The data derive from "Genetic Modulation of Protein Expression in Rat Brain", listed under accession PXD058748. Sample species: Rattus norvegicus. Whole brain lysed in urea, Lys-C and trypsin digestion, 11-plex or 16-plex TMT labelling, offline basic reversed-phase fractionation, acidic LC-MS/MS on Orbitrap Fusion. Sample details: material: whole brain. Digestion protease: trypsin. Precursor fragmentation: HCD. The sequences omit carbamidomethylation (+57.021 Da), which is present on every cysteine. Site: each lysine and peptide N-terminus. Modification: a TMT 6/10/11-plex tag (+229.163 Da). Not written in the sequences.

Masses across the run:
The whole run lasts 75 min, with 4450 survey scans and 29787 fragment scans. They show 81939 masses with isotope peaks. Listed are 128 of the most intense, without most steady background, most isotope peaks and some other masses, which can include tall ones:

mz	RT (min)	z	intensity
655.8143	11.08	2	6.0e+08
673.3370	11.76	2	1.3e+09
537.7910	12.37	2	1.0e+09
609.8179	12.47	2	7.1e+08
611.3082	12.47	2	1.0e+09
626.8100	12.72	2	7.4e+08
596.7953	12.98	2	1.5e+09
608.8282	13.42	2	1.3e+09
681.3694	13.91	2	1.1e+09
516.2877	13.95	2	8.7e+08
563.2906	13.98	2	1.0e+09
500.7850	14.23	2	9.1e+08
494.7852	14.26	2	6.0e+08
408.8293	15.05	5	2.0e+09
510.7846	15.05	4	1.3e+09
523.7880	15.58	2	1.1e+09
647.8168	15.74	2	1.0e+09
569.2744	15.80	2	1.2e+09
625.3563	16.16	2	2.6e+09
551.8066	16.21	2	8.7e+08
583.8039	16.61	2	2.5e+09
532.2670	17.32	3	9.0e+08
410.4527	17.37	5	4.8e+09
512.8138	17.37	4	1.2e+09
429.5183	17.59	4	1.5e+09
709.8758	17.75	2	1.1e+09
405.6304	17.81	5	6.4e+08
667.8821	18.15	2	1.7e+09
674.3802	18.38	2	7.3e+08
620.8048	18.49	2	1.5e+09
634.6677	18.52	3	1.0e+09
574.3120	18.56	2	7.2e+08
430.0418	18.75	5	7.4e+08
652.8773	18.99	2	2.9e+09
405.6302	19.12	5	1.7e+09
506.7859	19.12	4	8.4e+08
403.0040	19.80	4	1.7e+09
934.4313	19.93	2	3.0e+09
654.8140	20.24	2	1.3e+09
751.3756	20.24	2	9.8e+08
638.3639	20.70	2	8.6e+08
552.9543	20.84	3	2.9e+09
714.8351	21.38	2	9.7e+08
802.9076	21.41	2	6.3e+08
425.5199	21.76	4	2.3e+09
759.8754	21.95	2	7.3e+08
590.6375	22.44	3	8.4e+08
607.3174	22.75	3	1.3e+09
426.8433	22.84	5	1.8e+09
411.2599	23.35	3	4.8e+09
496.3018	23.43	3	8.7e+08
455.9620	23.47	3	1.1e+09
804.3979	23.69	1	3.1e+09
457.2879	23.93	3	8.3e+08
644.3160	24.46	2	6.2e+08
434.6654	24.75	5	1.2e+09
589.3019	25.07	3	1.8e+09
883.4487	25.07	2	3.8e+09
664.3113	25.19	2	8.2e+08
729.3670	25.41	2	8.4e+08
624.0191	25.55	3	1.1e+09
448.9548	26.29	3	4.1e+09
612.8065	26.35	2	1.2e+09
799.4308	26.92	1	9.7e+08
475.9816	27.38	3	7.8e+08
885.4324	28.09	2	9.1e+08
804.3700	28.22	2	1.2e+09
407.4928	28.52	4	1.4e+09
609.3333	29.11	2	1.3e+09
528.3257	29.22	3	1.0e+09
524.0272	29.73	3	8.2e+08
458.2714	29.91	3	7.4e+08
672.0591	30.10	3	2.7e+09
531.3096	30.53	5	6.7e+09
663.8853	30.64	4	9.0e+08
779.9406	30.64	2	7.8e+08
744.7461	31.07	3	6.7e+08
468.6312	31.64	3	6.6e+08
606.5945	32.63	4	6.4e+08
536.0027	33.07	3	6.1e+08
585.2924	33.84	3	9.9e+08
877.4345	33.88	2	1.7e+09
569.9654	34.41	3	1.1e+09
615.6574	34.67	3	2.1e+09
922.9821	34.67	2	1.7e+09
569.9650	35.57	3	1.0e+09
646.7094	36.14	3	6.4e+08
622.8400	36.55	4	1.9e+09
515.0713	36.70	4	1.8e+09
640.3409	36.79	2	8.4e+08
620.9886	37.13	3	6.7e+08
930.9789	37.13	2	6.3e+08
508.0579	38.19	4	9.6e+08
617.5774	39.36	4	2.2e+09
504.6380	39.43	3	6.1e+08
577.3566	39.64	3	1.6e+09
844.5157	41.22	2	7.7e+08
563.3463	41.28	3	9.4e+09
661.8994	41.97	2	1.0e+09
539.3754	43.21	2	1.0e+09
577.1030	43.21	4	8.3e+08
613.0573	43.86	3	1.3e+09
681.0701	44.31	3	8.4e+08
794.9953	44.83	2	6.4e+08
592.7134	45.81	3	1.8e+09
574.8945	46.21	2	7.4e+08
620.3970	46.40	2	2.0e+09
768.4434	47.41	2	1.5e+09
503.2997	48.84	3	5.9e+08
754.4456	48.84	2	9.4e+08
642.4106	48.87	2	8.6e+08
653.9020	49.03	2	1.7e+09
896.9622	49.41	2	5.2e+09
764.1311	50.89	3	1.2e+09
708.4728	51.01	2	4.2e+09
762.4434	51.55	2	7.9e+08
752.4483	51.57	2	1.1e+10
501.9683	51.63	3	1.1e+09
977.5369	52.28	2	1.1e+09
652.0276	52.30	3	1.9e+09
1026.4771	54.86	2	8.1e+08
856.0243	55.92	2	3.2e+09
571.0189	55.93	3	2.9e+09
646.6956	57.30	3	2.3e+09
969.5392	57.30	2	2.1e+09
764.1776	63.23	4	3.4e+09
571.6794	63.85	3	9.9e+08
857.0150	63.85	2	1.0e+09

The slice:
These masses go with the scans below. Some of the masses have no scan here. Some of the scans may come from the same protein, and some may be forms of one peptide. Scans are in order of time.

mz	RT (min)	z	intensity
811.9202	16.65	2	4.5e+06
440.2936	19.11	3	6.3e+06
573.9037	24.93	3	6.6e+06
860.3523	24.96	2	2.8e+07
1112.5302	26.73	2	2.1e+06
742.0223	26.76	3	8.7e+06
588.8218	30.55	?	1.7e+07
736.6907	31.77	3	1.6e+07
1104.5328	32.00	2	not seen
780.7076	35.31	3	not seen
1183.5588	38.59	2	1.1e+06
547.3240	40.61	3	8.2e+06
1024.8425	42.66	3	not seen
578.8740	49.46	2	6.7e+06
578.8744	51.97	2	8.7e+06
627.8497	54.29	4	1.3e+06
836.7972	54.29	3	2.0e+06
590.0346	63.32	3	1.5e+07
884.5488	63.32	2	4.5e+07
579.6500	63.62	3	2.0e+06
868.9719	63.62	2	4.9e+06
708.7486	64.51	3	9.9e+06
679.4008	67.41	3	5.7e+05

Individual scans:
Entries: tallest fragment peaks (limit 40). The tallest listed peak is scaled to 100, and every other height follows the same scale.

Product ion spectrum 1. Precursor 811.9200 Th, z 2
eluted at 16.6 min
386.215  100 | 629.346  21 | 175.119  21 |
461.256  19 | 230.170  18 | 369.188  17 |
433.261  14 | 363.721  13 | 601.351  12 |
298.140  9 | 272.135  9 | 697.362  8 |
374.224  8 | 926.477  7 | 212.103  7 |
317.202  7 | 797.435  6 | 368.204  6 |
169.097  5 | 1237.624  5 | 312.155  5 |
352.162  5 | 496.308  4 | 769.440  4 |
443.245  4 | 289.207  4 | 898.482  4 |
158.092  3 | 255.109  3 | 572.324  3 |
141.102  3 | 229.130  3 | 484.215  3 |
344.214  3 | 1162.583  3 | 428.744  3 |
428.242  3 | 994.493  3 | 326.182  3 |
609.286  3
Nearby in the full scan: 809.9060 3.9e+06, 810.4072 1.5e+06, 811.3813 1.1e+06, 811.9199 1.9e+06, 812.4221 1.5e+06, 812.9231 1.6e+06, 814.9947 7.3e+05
Annotated peaks: 175.119 is y1 +R; 386.215 is y3 +PN; 697.362 is y6 +PVD; 994.493 is y9 +PAE; 1162.583 is y11 +PA; 317.202 is b1 +S; 374.224 is b2 +G; 461.256 is b3 +S; 629.346 is b5 +PA; 797.435 is b7 +PA; 926.477 is b8 +E; 1237.624 is b11 +PVD; 158.092 is y1-NH3; 272.135 is y2-NH3; 368.204 is y3-H2O; 369.188 is y3-NH3; 484.215 is y4-NH3; 443.245 is b3-H2O; 289.207 is a1; 433.261 is a3; 601.351 is a5; 769.440 is a7; 898.482 is a8; 141.102 is int. PA-CO; 169.097 is int. PA; 212.103 is int. PN; 298.140 is int. PAE; 312.155 is int. PVD; 609.286 is int. PAEPVD; 230.170 is whole tag
Candidate sequences: {"SGSPAPAEPVDPNR": "confident"}
Source protein: BAI1-associated protein 3 (Baiap3, A0ABK0LCH6)

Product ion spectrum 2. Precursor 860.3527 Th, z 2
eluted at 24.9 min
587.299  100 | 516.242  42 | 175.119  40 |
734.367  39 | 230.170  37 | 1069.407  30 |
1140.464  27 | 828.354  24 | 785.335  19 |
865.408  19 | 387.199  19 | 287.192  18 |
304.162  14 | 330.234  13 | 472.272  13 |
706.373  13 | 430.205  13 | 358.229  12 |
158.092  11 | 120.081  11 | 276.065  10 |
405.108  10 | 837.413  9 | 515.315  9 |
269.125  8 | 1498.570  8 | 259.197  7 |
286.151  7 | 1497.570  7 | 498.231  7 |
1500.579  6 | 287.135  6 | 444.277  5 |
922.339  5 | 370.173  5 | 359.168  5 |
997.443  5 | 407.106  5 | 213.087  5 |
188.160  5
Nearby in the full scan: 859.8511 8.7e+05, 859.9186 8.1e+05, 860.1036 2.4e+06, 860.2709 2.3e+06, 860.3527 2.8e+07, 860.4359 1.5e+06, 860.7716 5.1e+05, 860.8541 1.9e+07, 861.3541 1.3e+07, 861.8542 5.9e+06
Annotated peaks: 175.119 is y1 +R; 304.162 is y2 +E; 287.192 is b1 +G; 358.229 is b2 +A; 472.272 is b3 +N; 587.299 is b4 +D; 734.367 is b5 +F; 865.408 is b6 +M; 1140.464 is b8 +CD; 158.092 is y1-NH3; 286.151 is y2-H2O; 287.135 is y2-NH3; 387.199 is y3-CH4SO; 516.242 is y4-CH4SO; 922.339 is y7-CH4SO; 1069.407 is y8-CH4SO; 259.197 is a1; 330.234 is a2; 444.277 is a3; 706.373 is a5; 837.413 is a6; 828.354 is prec-CH4SO++; 276.065 is int. CD; 405.108 is int. CDE; 407.106 is int. MCD; 120.081 is imm(F); 230.170 is whole tag
Candidate sequences: {"GANDFMCDEM[Oxidation]ER": "confident"}
Source protein: T-complex protein 1 subunit alpha (Tcp1, P28480)

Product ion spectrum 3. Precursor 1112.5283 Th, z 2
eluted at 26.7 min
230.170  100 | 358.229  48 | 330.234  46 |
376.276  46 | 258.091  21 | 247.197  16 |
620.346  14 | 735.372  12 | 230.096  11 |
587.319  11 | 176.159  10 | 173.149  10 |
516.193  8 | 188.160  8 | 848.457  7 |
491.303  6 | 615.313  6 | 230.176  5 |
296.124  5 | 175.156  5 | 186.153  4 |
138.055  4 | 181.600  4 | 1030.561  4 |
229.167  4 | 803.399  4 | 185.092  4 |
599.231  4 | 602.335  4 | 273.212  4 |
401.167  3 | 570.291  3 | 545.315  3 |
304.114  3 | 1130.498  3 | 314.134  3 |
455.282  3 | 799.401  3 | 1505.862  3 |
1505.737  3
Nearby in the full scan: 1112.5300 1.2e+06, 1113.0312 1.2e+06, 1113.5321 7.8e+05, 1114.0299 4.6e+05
Annotated peaks: 376.276 is y1 +K; 491.303 is y2 +D; 620.346 is y3 +E; 735.372 is y4 +D; 848.457 is y5 +I; 358.229 is b1 +Q; 455.282 is b2 +P; 615.313 is b3 +C; 799.401 is b5 +PS; 1130.498 is b8 +ESD; 602.335 is y3-H2O; 1030.561 is y7-CH4SO; 330.234 is a1; 587.319 is a3; 185.092 is int. PS; 230.096 is int. PC-CO; 258.091 is int. PC; 296.124 is int. PSE-H2O; 304.114 is int. SES; 314.134 is int. PSE; 401.167 is int. PSES; 516.193 is int. PSESD; 230.170 is whole tag
Candidate sequences: {"QPCPSESDM[Oxidation]VIDEDK": "confident"}
Source protein: PC4 and SFRS1-interacting protein (Psip1, Q812D1)

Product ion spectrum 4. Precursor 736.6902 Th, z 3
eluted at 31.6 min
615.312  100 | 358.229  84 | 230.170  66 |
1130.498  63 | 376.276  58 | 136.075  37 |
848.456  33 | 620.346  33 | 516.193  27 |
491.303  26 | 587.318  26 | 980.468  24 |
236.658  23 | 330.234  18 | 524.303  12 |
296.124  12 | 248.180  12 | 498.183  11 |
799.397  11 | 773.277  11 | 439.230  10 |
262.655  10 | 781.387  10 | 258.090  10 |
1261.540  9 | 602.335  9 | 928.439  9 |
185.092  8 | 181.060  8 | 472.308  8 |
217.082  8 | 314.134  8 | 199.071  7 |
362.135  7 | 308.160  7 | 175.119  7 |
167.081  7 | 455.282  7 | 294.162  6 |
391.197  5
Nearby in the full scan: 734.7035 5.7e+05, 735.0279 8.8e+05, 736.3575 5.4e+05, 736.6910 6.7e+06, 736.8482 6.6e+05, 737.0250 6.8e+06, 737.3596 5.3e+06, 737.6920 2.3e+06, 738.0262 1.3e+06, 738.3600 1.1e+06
Against scan 3, this peptide measures about 15.99 Da lighter. Shared peaks include scan 3's b2, b3, b5, b8, y1, y2, y3 and y5.
Annotated peaks: 376.276 is y1 +K; 491.303 is y2 +D; 620.346 is y3 +E; 848.456 is y5 +ID; 358.229 is b1 +Q; 455.282 is b2 +P; 615.312 is b3 +C; 799.397 is b5 +PS; 928.439 is b6 +E; 1130.498 is b8 +SD; 1261.540 is b9 +M; 602.335 is y3-H2O; 781.387 is b5-H2O; 330.234 is a1; 587.318 is a3; 167.081 is int. PS-H2O; 185.092 is int. PS; 199.071 is int. SE-H2O; 217.082 is int. SE; 258.090 is int. PC; 296.124 is int. PSE-H2O; 314.134 is int. PSE; 516.193 is int. PSESD; 230.170 is whole tag
Candidate sequences: {"QPCPSESDMVIDEDK": "confident"}
Source protein: PC4 and SFRS1-interacting protein (Psip1, Q812D1)

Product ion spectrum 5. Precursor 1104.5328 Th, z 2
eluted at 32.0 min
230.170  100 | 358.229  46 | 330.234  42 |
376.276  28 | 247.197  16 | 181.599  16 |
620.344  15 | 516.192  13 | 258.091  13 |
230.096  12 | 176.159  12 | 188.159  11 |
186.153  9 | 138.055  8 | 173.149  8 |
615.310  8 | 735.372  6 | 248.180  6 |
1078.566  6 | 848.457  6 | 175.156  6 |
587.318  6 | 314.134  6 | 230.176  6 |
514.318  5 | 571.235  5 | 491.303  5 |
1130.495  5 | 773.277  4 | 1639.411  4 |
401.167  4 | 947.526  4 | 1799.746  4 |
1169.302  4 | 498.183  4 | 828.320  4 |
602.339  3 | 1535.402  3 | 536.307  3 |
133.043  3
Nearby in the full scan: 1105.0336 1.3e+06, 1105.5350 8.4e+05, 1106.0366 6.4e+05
Same neutral mass as scan 4, at another charge and at about the same time. Recurring here: scan 4's b1, b3, b8, y1, y2, y3 and y5.
Annotated peaks: 376.276 is y1 +K; 491.303 is y2 +D; 620.344 is y3 +E; 735.372 is y4 +D; 848.457 is y5 +I; 947.526 is y6 +V; 1078.566 is y7 +M; 358.229 is b1 +Q; 615.310 is b3 +PC; 1130.495 is b8; 602.339 is y3-H2O; 330.234 is a1; 587.318 is a3; 314.134 is int. PSE; 401.167 is int. PSES; 516.192 is int. PSESD; 133.043 is imm(C(cam)); 230.170 is whole tag
Candidate sequences: {"QPCPSESDMVIDEDK": "confident"}
Source protein: PC4 and SFRS1-interacting protein (Psip1, Q812D1)

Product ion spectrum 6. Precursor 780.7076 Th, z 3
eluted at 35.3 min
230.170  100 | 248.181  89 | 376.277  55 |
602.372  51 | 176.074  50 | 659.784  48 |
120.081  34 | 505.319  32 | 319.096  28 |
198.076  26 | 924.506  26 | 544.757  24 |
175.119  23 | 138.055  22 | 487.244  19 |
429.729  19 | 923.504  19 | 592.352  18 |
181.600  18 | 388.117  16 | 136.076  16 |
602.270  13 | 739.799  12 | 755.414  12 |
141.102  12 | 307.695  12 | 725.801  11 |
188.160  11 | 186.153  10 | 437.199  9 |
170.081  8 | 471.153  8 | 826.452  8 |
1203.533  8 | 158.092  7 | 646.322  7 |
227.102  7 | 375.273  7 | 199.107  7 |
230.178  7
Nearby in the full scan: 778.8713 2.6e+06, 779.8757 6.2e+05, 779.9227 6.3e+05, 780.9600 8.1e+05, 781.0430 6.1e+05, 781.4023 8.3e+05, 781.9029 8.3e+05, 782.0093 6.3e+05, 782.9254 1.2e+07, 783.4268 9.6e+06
Annotated peaks: 376.277 is y1 +K; 505.319 is y2 +E; 602.372 is y3 +P; 307.695 is b3++ +LRD; 429.729 is b5++ +ED; 487.244 is b6++ +D; 544.757 is b7++ +D; 1203.533 is b8 +D; 602.270 is b8++; 659.784 is b9++ +D; 739.799 is b10++ +C; 120.081 is imm(F); 230.170 is whole tag
Candidate sequences: {"LRDEDDDDDCFIPEK": "confident"}
Source protein: Structural maintenance of chromosomes flexible hinge domain containing 1 (Smchd1, A0A8I6GAU4)

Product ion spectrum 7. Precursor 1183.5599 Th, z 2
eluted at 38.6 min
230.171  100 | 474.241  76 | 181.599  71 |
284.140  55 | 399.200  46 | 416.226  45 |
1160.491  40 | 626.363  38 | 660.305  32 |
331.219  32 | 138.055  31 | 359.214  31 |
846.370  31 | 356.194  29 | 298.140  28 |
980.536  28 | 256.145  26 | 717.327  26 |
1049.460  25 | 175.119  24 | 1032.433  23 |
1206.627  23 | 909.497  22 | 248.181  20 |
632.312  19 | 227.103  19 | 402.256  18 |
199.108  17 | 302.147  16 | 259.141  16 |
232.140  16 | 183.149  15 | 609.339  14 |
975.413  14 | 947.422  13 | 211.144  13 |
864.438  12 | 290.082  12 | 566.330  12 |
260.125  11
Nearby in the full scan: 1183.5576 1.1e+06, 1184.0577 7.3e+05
Annotated peaks: 175.119 is y1 +R; 232.140 is y2 +G; 416.226 is y4 +PS; 626.363 is y6 +PL; 909.497 is y8 +PW; 980.536 is y9 +A; 1206.627 is y11 +PE; 359.214 is b1 +E; 474.241 is b2 +D; 660.305 is b4 +GE; 717.327 is b5 +G; 846.370 is b6 +E; 975.413 is b7 +E; 1032.433 is b8 +G; 1160.491 is b9 +Q; 302.147 is y3-NH3; 399.200 is y4-NH3; 609.339 is y6-NH3; 331.219 is a1; 632.312 is a4; 947.422 is a7; 183.149 is int. PL-CO; 199.108 is int. PE-CO; 211.144 is int. PL; 227.103 is int. PE; 256.145 is int. PW-CO; 284.140 is int. PW; 298.140 is int. PEA; 230.171 is whole tag
Candidate sequences: {"EDGEGEEGQPEAPWPLPSGR": "confident"}
Source protein: Scribble planar cell polarity protein (Scrib, A0ABK0LKA1)

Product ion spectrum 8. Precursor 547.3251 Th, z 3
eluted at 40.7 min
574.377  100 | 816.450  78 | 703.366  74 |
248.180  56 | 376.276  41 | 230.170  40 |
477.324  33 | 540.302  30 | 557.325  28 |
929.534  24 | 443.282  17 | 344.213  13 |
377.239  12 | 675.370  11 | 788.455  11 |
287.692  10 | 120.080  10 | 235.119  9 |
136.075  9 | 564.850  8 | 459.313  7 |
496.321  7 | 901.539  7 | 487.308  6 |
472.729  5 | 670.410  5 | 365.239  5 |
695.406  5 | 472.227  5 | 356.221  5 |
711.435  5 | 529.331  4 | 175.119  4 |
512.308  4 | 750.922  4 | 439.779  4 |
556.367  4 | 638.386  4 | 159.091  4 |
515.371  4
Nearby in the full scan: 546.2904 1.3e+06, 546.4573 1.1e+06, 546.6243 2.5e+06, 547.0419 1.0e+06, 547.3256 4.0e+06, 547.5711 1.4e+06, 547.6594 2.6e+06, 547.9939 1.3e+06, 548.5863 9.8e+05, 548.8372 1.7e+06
Annotated peaks: 376.276 is y1 +K; 477.324 is y2 +T; 574.377 is y3 +P; 287.692 is y3++; 711.435 is y4 +H; 356.221 is y4++; 377.239 is b1 +F; 540.302 is b2 +Y; 703.366 is b3 +Y; 816.450 is b4 +L; 929.534 is b5 +I; 459.313 is y2-H2O; 556.367 is y3-H2O; 512.308 is a2; 675.370 is a3; 788.455 is a4; 901.539 is a5; 235.119 is int. HP; 120.080 is imm(F); 136.075 is imm(Y); 230.170 is whole tag
Candidate sequences: {"FYYLIHPTK": "confident"}
Source protein: Hyaluronan and proteoglycan link protein 1 (Hapln1, P03994)

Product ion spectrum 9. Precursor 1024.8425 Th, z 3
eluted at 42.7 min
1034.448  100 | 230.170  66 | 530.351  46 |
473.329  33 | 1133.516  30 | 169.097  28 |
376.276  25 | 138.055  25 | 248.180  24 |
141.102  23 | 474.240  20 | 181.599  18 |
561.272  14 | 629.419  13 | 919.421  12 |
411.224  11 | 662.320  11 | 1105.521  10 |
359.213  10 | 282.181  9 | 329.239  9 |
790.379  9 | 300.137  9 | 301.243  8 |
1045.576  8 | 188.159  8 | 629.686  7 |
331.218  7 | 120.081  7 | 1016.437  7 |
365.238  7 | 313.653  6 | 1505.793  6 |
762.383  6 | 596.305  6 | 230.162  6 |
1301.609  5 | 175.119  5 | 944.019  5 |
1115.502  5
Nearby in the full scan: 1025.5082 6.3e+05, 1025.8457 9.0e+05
Annotated peaks: 376.276 is y1 +K; 473.329 is y2 +P; 530.351 is y3 +G; 629.419 is y4 +V; 1045.576 is y8; 359.213 is b1 +E; 474.240 is b2 +D; 561.272 is b3 +S; 662.320 is b4 +T; 790.379 is b5 +Q; 919.421 is b6 +E; 1034.448 is b7 +D; 1133.516 is b8 +V; 1301.609 is b10 +PA; 1016.437 is b7-H2O; 1115.502 is b8-H2O; 331.218 is a1; 762.383 is a5; 1105.521 is a8; 141.102 is int. PA-CO; 169.097 is int. PA; 282.181 is int. PAL; 300.137 is int. PAM; 411.224 is int. PALE; 596.305 is int. PALENA; 230.170 is whole tag
Candidate sequences: {"EDSTQEDVPAMPALENAGTEEVGPK": "confident"}
Source protein: Trafficking protein particle complex subunit 12 (Trappc12, A0A8I6A729)

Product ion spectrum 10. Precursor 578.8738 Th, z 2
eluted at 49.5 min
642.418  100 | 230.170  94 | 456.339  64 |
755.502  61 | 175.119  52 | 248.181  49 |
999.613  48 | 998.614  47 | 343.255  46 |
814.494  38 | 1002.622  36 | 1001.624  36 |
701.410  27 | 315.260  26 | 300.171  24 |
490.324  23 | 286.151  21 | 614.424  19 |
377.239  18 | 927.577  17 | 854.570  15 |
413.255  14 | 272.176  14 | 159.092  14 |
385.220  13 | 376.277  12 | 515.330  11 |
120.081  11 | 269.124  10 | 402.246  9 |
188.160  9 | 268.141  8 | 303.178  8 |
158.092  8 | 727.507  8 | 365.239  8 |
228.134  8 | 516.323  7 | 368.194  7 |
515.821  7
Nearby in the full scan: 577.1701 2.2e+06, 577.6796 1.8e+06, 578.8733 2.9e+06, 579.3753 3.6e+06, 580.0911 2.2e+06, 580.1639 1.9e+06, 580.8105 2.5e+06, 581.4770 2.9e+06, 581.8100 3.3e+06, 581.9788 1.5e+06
Annotated peaks: 175.119 is y1 +R; 303.178 is y2 +Q; 402.246 is y3 +V; 515.330 is y4 +I; 701.410 is y5 +W; 814.494 is y6 +L; 343.255 is b1 +L; 456.339 is b2 +L; 642.418 is b3 +W; 755.502 is b4 +I; 854.570 is b5 +V; 158.092 is y1-NH3; 286.151 is y2-NH3; 385.220 is y3-NH3; 315.260 is a1; 614.424 is a3; 727.507 is a4; 228.134 is int. VQ; 272.176 is int. LW-CO; 300.171 is int. LW; 413.255 is int. LWI; 159.092 is imm(W); 230.170 is whole tag
Candidate sequences: {"LLWIVQR": "confident"}
Source protein: Leucine rich repeat and Ig domain containing 3 (Lingo3, A0ABK0LAU1)

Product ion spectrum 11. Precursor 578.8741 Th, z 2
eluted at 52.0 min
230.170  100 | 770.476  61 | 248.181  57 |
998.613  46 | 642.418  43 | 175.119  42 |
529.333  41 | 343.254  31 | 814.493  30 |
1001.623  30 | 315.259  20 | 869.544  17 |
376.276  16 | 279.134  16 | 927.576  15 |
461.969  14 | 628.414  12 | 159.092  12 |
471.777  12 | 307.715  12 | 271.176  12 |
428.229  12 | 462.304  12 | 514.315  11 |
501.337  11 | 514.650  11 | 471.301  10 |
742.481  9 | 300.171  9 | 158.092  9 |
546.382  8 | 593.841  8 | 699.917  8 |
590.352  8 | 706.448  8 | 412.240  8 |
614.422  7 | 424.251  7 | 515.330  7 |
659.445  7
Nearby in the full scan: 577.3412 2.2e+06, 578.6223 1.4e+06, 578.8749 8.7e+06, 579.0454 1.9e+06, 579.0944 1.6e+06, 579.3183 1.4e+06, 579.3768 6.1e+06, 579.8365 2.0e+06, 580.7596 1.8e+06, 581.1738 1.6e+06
Annotated peaks: 175.119 is y1 +R; 515.330 is y4 +QVL; 628.414 is y5 +L; 814.493 is y6 +W; 343.254 is b1 +L; 529.333 is b2 +W; 642.418 is b3 +L; 770.476 is b4 +Q; 869.544 is b5 +V; 158.092 is y1-NH3; 271.176 is y2-NH3; 315.259 is a1; 501.337 is a2; 614.422 is a3; 742.481 is a4; 300.171 is int. WL; 428.229 is int. WLQ; 159.092 is imm(W); 230.170 is whole tag
Candidate sequences: {"LWLQVLR": "confident"}
Source protein: BAI1-associated protein 3 (Baiap3, A0ABK0LCH6)

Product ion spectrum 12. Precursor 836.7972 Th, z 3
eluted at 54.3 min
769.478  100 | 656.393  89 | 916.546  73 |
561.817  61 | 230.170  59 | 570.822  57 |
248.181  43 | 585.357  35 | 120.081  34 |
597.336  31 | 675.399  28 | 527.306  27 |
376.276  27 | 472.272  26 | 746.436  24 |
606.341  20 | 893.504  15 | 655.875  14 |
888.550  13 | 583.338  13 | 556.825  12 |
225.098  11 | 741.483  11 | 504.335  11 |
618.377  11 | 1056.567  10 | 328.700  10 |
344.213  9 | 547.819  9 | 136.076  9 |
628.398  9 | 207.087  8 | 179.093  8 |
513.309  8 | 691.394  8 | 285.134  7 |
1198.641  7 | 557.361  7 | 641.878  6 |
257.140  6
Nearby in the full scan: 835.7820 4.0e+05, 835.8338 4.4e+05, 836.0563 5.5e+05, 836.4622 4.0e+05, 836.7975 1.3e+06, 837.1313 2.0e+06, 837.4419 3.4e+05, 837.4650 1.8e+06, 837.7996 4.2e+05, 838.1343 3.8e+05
Annotated peaks: 376.276 is y1 +K; 504.335 is y2 +Q; 618.377 is y3 +N; 675.399 is y4 +G; 746.436 is y5 +A; 893.504 is y6 +F; 1056.567 is y7 +Y; 1198.641 is y9 +AA; 344.213 is b1 +N; 472.272 is b2 +Q; 585.357 is b3 +L; 656.393 is b4 +A; 769.478 is b5 +L; 916.546 is b6 +F; 527.306 is b7++ +H; 570.822 is b8++ +S; 606.341 is b9++ +A; 655.875 is b10++ +V; 691.394 is b11++ +A; 561.817 is b8-H2O++; 597.336 is b9-H2O++; 557.361 is a3; 628.398 is a4; 741.483 is a5; 888.550 is a6; 207.087 is int. HS-H2O; 225.098 is int. HS; 257.140 is int. FH-CO; 285.134 is int. FH; 120.081 is imm(F); 136.076 is imm(Y); 230.170 is whole tag
Candidate sequences: {"NQLALFHSAVAAYFAGNQK": "confident"}
Source protein: Arfaptin-1 (Arfip1, Q9JHU5)

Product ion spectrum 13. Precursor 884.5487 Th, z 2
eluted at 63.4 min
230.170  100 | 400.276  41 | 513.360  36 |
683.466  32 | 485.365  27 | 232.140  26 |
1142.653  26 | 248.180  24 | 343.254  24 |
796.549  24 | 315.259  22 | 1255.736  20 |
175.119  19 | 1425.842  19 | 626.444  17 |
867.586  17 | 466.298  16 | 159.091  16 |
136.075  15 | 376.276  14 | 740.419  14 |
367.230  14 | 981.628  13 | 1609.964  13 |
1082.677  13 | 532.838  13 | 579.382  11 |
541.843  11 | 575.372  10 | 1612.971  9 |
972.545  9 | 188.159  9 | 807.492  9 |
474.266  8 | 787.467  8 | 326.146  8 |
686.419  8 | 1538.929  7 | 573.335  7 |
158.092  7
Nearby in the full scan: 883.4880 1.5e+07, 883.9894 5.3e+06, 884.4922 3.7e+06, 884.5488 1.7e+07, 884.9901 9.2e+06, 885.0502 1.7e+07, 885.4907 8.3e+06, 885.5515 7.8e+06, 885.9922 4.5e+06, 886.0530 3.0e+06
Annotated peaks: 175.119 is y1 +R; 232.140 is y2 +G; 474.266 is y4 +IE; 573.335 is y5 +V; 686.419 is y6 +L; 787.467 is y7 +T; 972.545 is y9 +AN; 1142.653 is y11 +GL; 1255.736 is y12 +L; 1425.842 is y14 +GL; 343.254 is b1 +L; 400.276 is b2 +G; 513.360 is b3 +L; 626.444 is b4 +L; 683.466 is b5 +G; 796.549 is b6 +L; 867.586 is b7 +A; 981.628 is b8 +N; 1082.677 is b9 +T; 158.092 is y1-NH3; 315.259 is a1; 485.365 is a3; 230.170 is whole tag
Candidate sequences: {"LGLLGLANTLVIEGR": "confident"}
Source protein: Peroxisomal multifunctional enzyme type 2 (Hsd17b4, P97852)

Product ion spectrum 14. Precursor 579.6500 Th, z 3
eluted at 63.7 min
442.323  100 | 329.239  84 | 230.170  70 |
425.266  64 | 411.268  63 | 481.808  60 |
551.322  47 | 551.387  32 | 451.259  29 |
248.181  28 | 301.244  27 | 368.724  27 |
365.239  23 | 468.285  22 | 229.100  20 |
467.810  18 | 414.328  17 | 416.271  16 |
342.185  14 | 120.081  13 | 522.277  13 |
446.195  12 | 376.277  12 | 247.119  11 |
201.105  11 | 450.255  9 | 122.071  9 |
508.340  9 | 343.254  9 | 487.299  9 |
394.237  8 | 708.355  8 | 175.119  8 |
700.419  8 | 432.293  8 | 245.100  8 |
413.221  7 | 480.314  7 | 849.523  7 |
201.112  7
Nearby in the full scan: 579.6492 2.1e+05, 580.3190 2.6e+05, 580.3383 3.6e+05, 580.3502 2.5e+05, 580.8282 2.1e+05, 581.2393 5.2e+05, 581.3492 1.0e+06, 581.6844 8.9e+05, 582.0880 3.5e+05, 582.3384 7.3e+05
Annotated peaks: 175.119 is y1 +R; 487.299 is y5; 522.277 is b2 +YE; 708.355 is b3 +W; 365.239 is a1; 230.170 is whole tag
Candidate sequences: {"YEWIGQLMGAALR": "fairly confident"}
Source protein: E3 ubiquitin-protein ligase HECTD3 (Hectd3, F1LVZ9)

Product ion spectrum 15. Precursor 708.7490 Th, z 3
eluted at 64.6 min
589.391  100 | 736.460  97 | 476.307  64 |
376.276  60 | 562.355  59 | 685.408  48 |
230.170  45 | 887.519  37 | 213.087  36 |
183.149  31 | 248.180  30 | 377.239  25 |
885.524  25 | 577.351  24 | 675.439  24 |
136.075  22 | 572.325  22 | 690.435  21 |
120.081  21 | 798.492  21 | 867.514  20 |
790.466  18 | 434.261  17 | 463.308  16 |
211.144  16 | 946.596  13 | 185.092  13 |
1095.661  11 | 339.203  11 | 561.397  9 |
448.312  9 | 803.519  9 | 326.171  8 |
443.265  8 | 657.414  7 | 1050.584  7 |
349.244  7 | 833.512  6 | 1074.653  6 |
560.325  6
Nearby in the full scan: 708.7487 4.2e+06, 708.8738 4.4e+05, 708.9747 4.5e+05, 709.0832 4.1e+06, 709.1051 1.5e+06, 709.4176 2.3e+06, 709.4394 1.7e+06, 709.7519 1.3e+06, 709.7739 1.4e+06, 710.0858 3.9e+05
Annotated peaks: 376.276 is y1 +K; 562.355 is y2 +W; 675.439 is y3 +I; 790.466 is y4 +D; 887.519 is y5 +P; 1050.584 is y6 +Y; 377.239 is b1 +F; 476.307 is b2 +V; 589.391 is b3 +I; 736.460 is b4 +F; 833.512 is b5 +P; 946.596 is b6 +I; 1074.653 is b7 +Q; 349.244 is a1; 448.312 is a2; 561.397 is a3; 183.149 is int. PI-CO; 185.092 is int. PD-CO; 211.144 is int. PI; 213.087 is int. PD; 326.171 is int. PDI; 339.203 is int. PIQ; 120.081 is imm(F); 136.075 is imm(Y); 230.170 is whole tag
Candidate sequences: {"FVIFPIQYPDIWK": "confident"}
Source protein: ribonucleoside-diphosphate reductase (Rrm2b, D4ADQ1)

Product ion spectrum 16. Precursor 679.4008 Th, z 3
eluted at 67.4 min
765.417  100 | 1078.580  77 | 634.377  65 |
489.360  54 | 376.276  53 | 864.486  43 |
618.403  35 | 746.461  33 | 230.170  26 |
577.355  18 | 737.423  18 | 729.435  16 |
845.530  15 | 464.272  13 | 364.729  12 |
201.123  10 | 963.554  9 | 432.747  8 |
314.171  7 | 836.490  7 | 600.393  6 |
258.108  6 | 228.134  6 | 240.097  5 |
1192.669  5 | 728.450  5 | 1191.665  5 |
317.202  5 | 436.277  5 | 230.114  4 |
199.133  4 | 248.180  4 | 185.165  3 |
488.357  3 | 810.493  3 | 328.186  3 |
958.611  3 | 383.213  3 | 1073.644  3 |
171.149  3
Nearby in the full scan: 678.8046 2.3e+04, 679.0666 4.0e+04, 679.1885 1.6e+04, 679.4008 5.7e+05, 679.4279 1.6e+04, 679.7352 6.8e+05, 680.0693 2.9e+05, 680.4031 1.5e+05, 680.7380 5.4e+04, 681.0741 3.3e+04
Annotated peaks: 376.276 is y1 +K; 489.360 is y2 +L; 618.403 is y3 +E; 746.461 is y4 +Q; 845.530 is y5 +V; 958.611 is y6 +I; 1073.644 is y7 +D; 317.202 is b1 +S; 464.272 is b2 +F; 577.355 is b3 +L; 634.377 is b4 +G; 765.417 is b5 +M; 864.486 is b6 +V; 963.554 is b7 +V; 1078.580 is b8 +D; 1191.665 is b9 +I; 600.393 is y3-H2O; 728.450 is y4-H2O; 729.435 is y4-NH3; 364.729 is y4-H2O++; 436.277 is a2; 737.423 is a5; 836.490 is a6; 228.134 is int. VQ; 230.114 is int. QE-CO; 240.097 is int. QE-H2O; 258.108 is int. QE; 314.171 is int. VVD; 328.186 is int. VDI; 230.170 is whole tag; 1192.669 is b9 13C
Candidate sequences: {"SFLGMVVDIVQELK": "confident"}
Source protein: Pyridoxal kinase (Pdxk, O35331)

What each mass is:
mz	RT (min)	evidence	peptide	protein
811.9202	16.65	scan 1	SGSPAPAEPVDPNR	Baiap3
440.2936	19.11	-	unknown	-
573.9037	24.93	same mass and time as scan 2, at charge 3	GANDFMCDEM[Oxidation]ER	Tcp1
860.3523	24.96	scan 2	GANDFMCDEM[Oxidation]ER	Tcp1
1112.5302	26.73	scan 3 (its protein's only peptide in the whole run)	QPCPSESDM[Oxidation]VIDEDK	Psip1 (rests on one peptide)
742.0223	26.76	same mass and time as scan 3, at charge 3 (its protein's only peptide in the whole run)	QPCPSESDM[Oxidation]VIDEDK	Psip1 (rests on one peptide)
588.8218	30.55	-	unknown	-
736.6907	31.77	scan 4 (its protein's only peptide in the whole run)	QPCPSESDMVIDEDK	Psip1 (rests on one peptide)
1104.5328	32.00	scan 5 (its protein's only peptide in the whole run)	QPCPSESDMVIDEDK	Psip1 (rests on one peptide)
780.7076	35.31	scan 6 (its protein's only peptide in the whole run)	LRDEDDDDDCFIPEK	Smchd1 (rests on one peptide)
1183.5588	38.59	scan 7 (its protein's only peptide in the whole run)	EDGEGEEGQPEAPWPLPSGR	Scrib (rests on one peptide)
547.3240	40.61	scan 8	FYYLIHPTK	Hapln1
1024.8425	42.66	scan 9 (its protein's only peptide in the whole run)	EDSTQEDVPAMPALENAGTEEVGPK	Trappc12 (rests on one peptide)
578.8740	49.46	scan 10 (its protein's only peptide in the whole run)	LLWIVQR	Lingo3 (rests on one peptide)
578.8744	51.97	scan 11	LWLQVLR	Baiap3
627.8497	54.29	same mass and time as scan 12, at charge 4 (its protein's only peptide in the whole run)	NQLALFHSAVAAYFAGNQK	Arfip1 (rests on one peptide)
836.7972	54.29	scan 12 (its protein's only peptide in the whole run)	NQLALFHSAVAAYFAGNQK	Arfip1 (rests on one peptide)
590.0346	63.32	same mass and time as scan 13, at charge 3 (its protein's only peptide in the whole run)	LGLLGLANTLVIEGR	Hsd17b4 (rests on one peptide)
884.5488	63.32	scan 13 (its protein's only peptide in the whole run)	LGLLGLANTLVIEGR	Hsd17b4 (rests on one peptide)
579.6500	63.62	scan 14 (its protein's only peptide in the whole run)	YEWIGQLMGAALR	Hectd3 (rests on one peptide)
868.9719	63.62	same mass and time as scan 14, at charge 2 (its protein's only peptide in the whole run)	YEWIGQLMGAALR	Hectd3 (rests on one peptide)
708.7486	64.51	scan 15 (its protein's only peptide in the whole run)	FVIFPIQYPDIWK	Rrm2b (rests on one peptide)
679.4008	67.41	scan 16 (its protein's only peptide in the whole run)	SFLGMVVDIVQELK	Pdxk (rests on one peptide)

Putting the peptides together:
- Scans 1 and 11: 2 peptides of BAI1-associated protein 3 (Baiap3, A0ABK0LCH6). These scans cover residues 76-89 and 665-671 of its 1405 residues.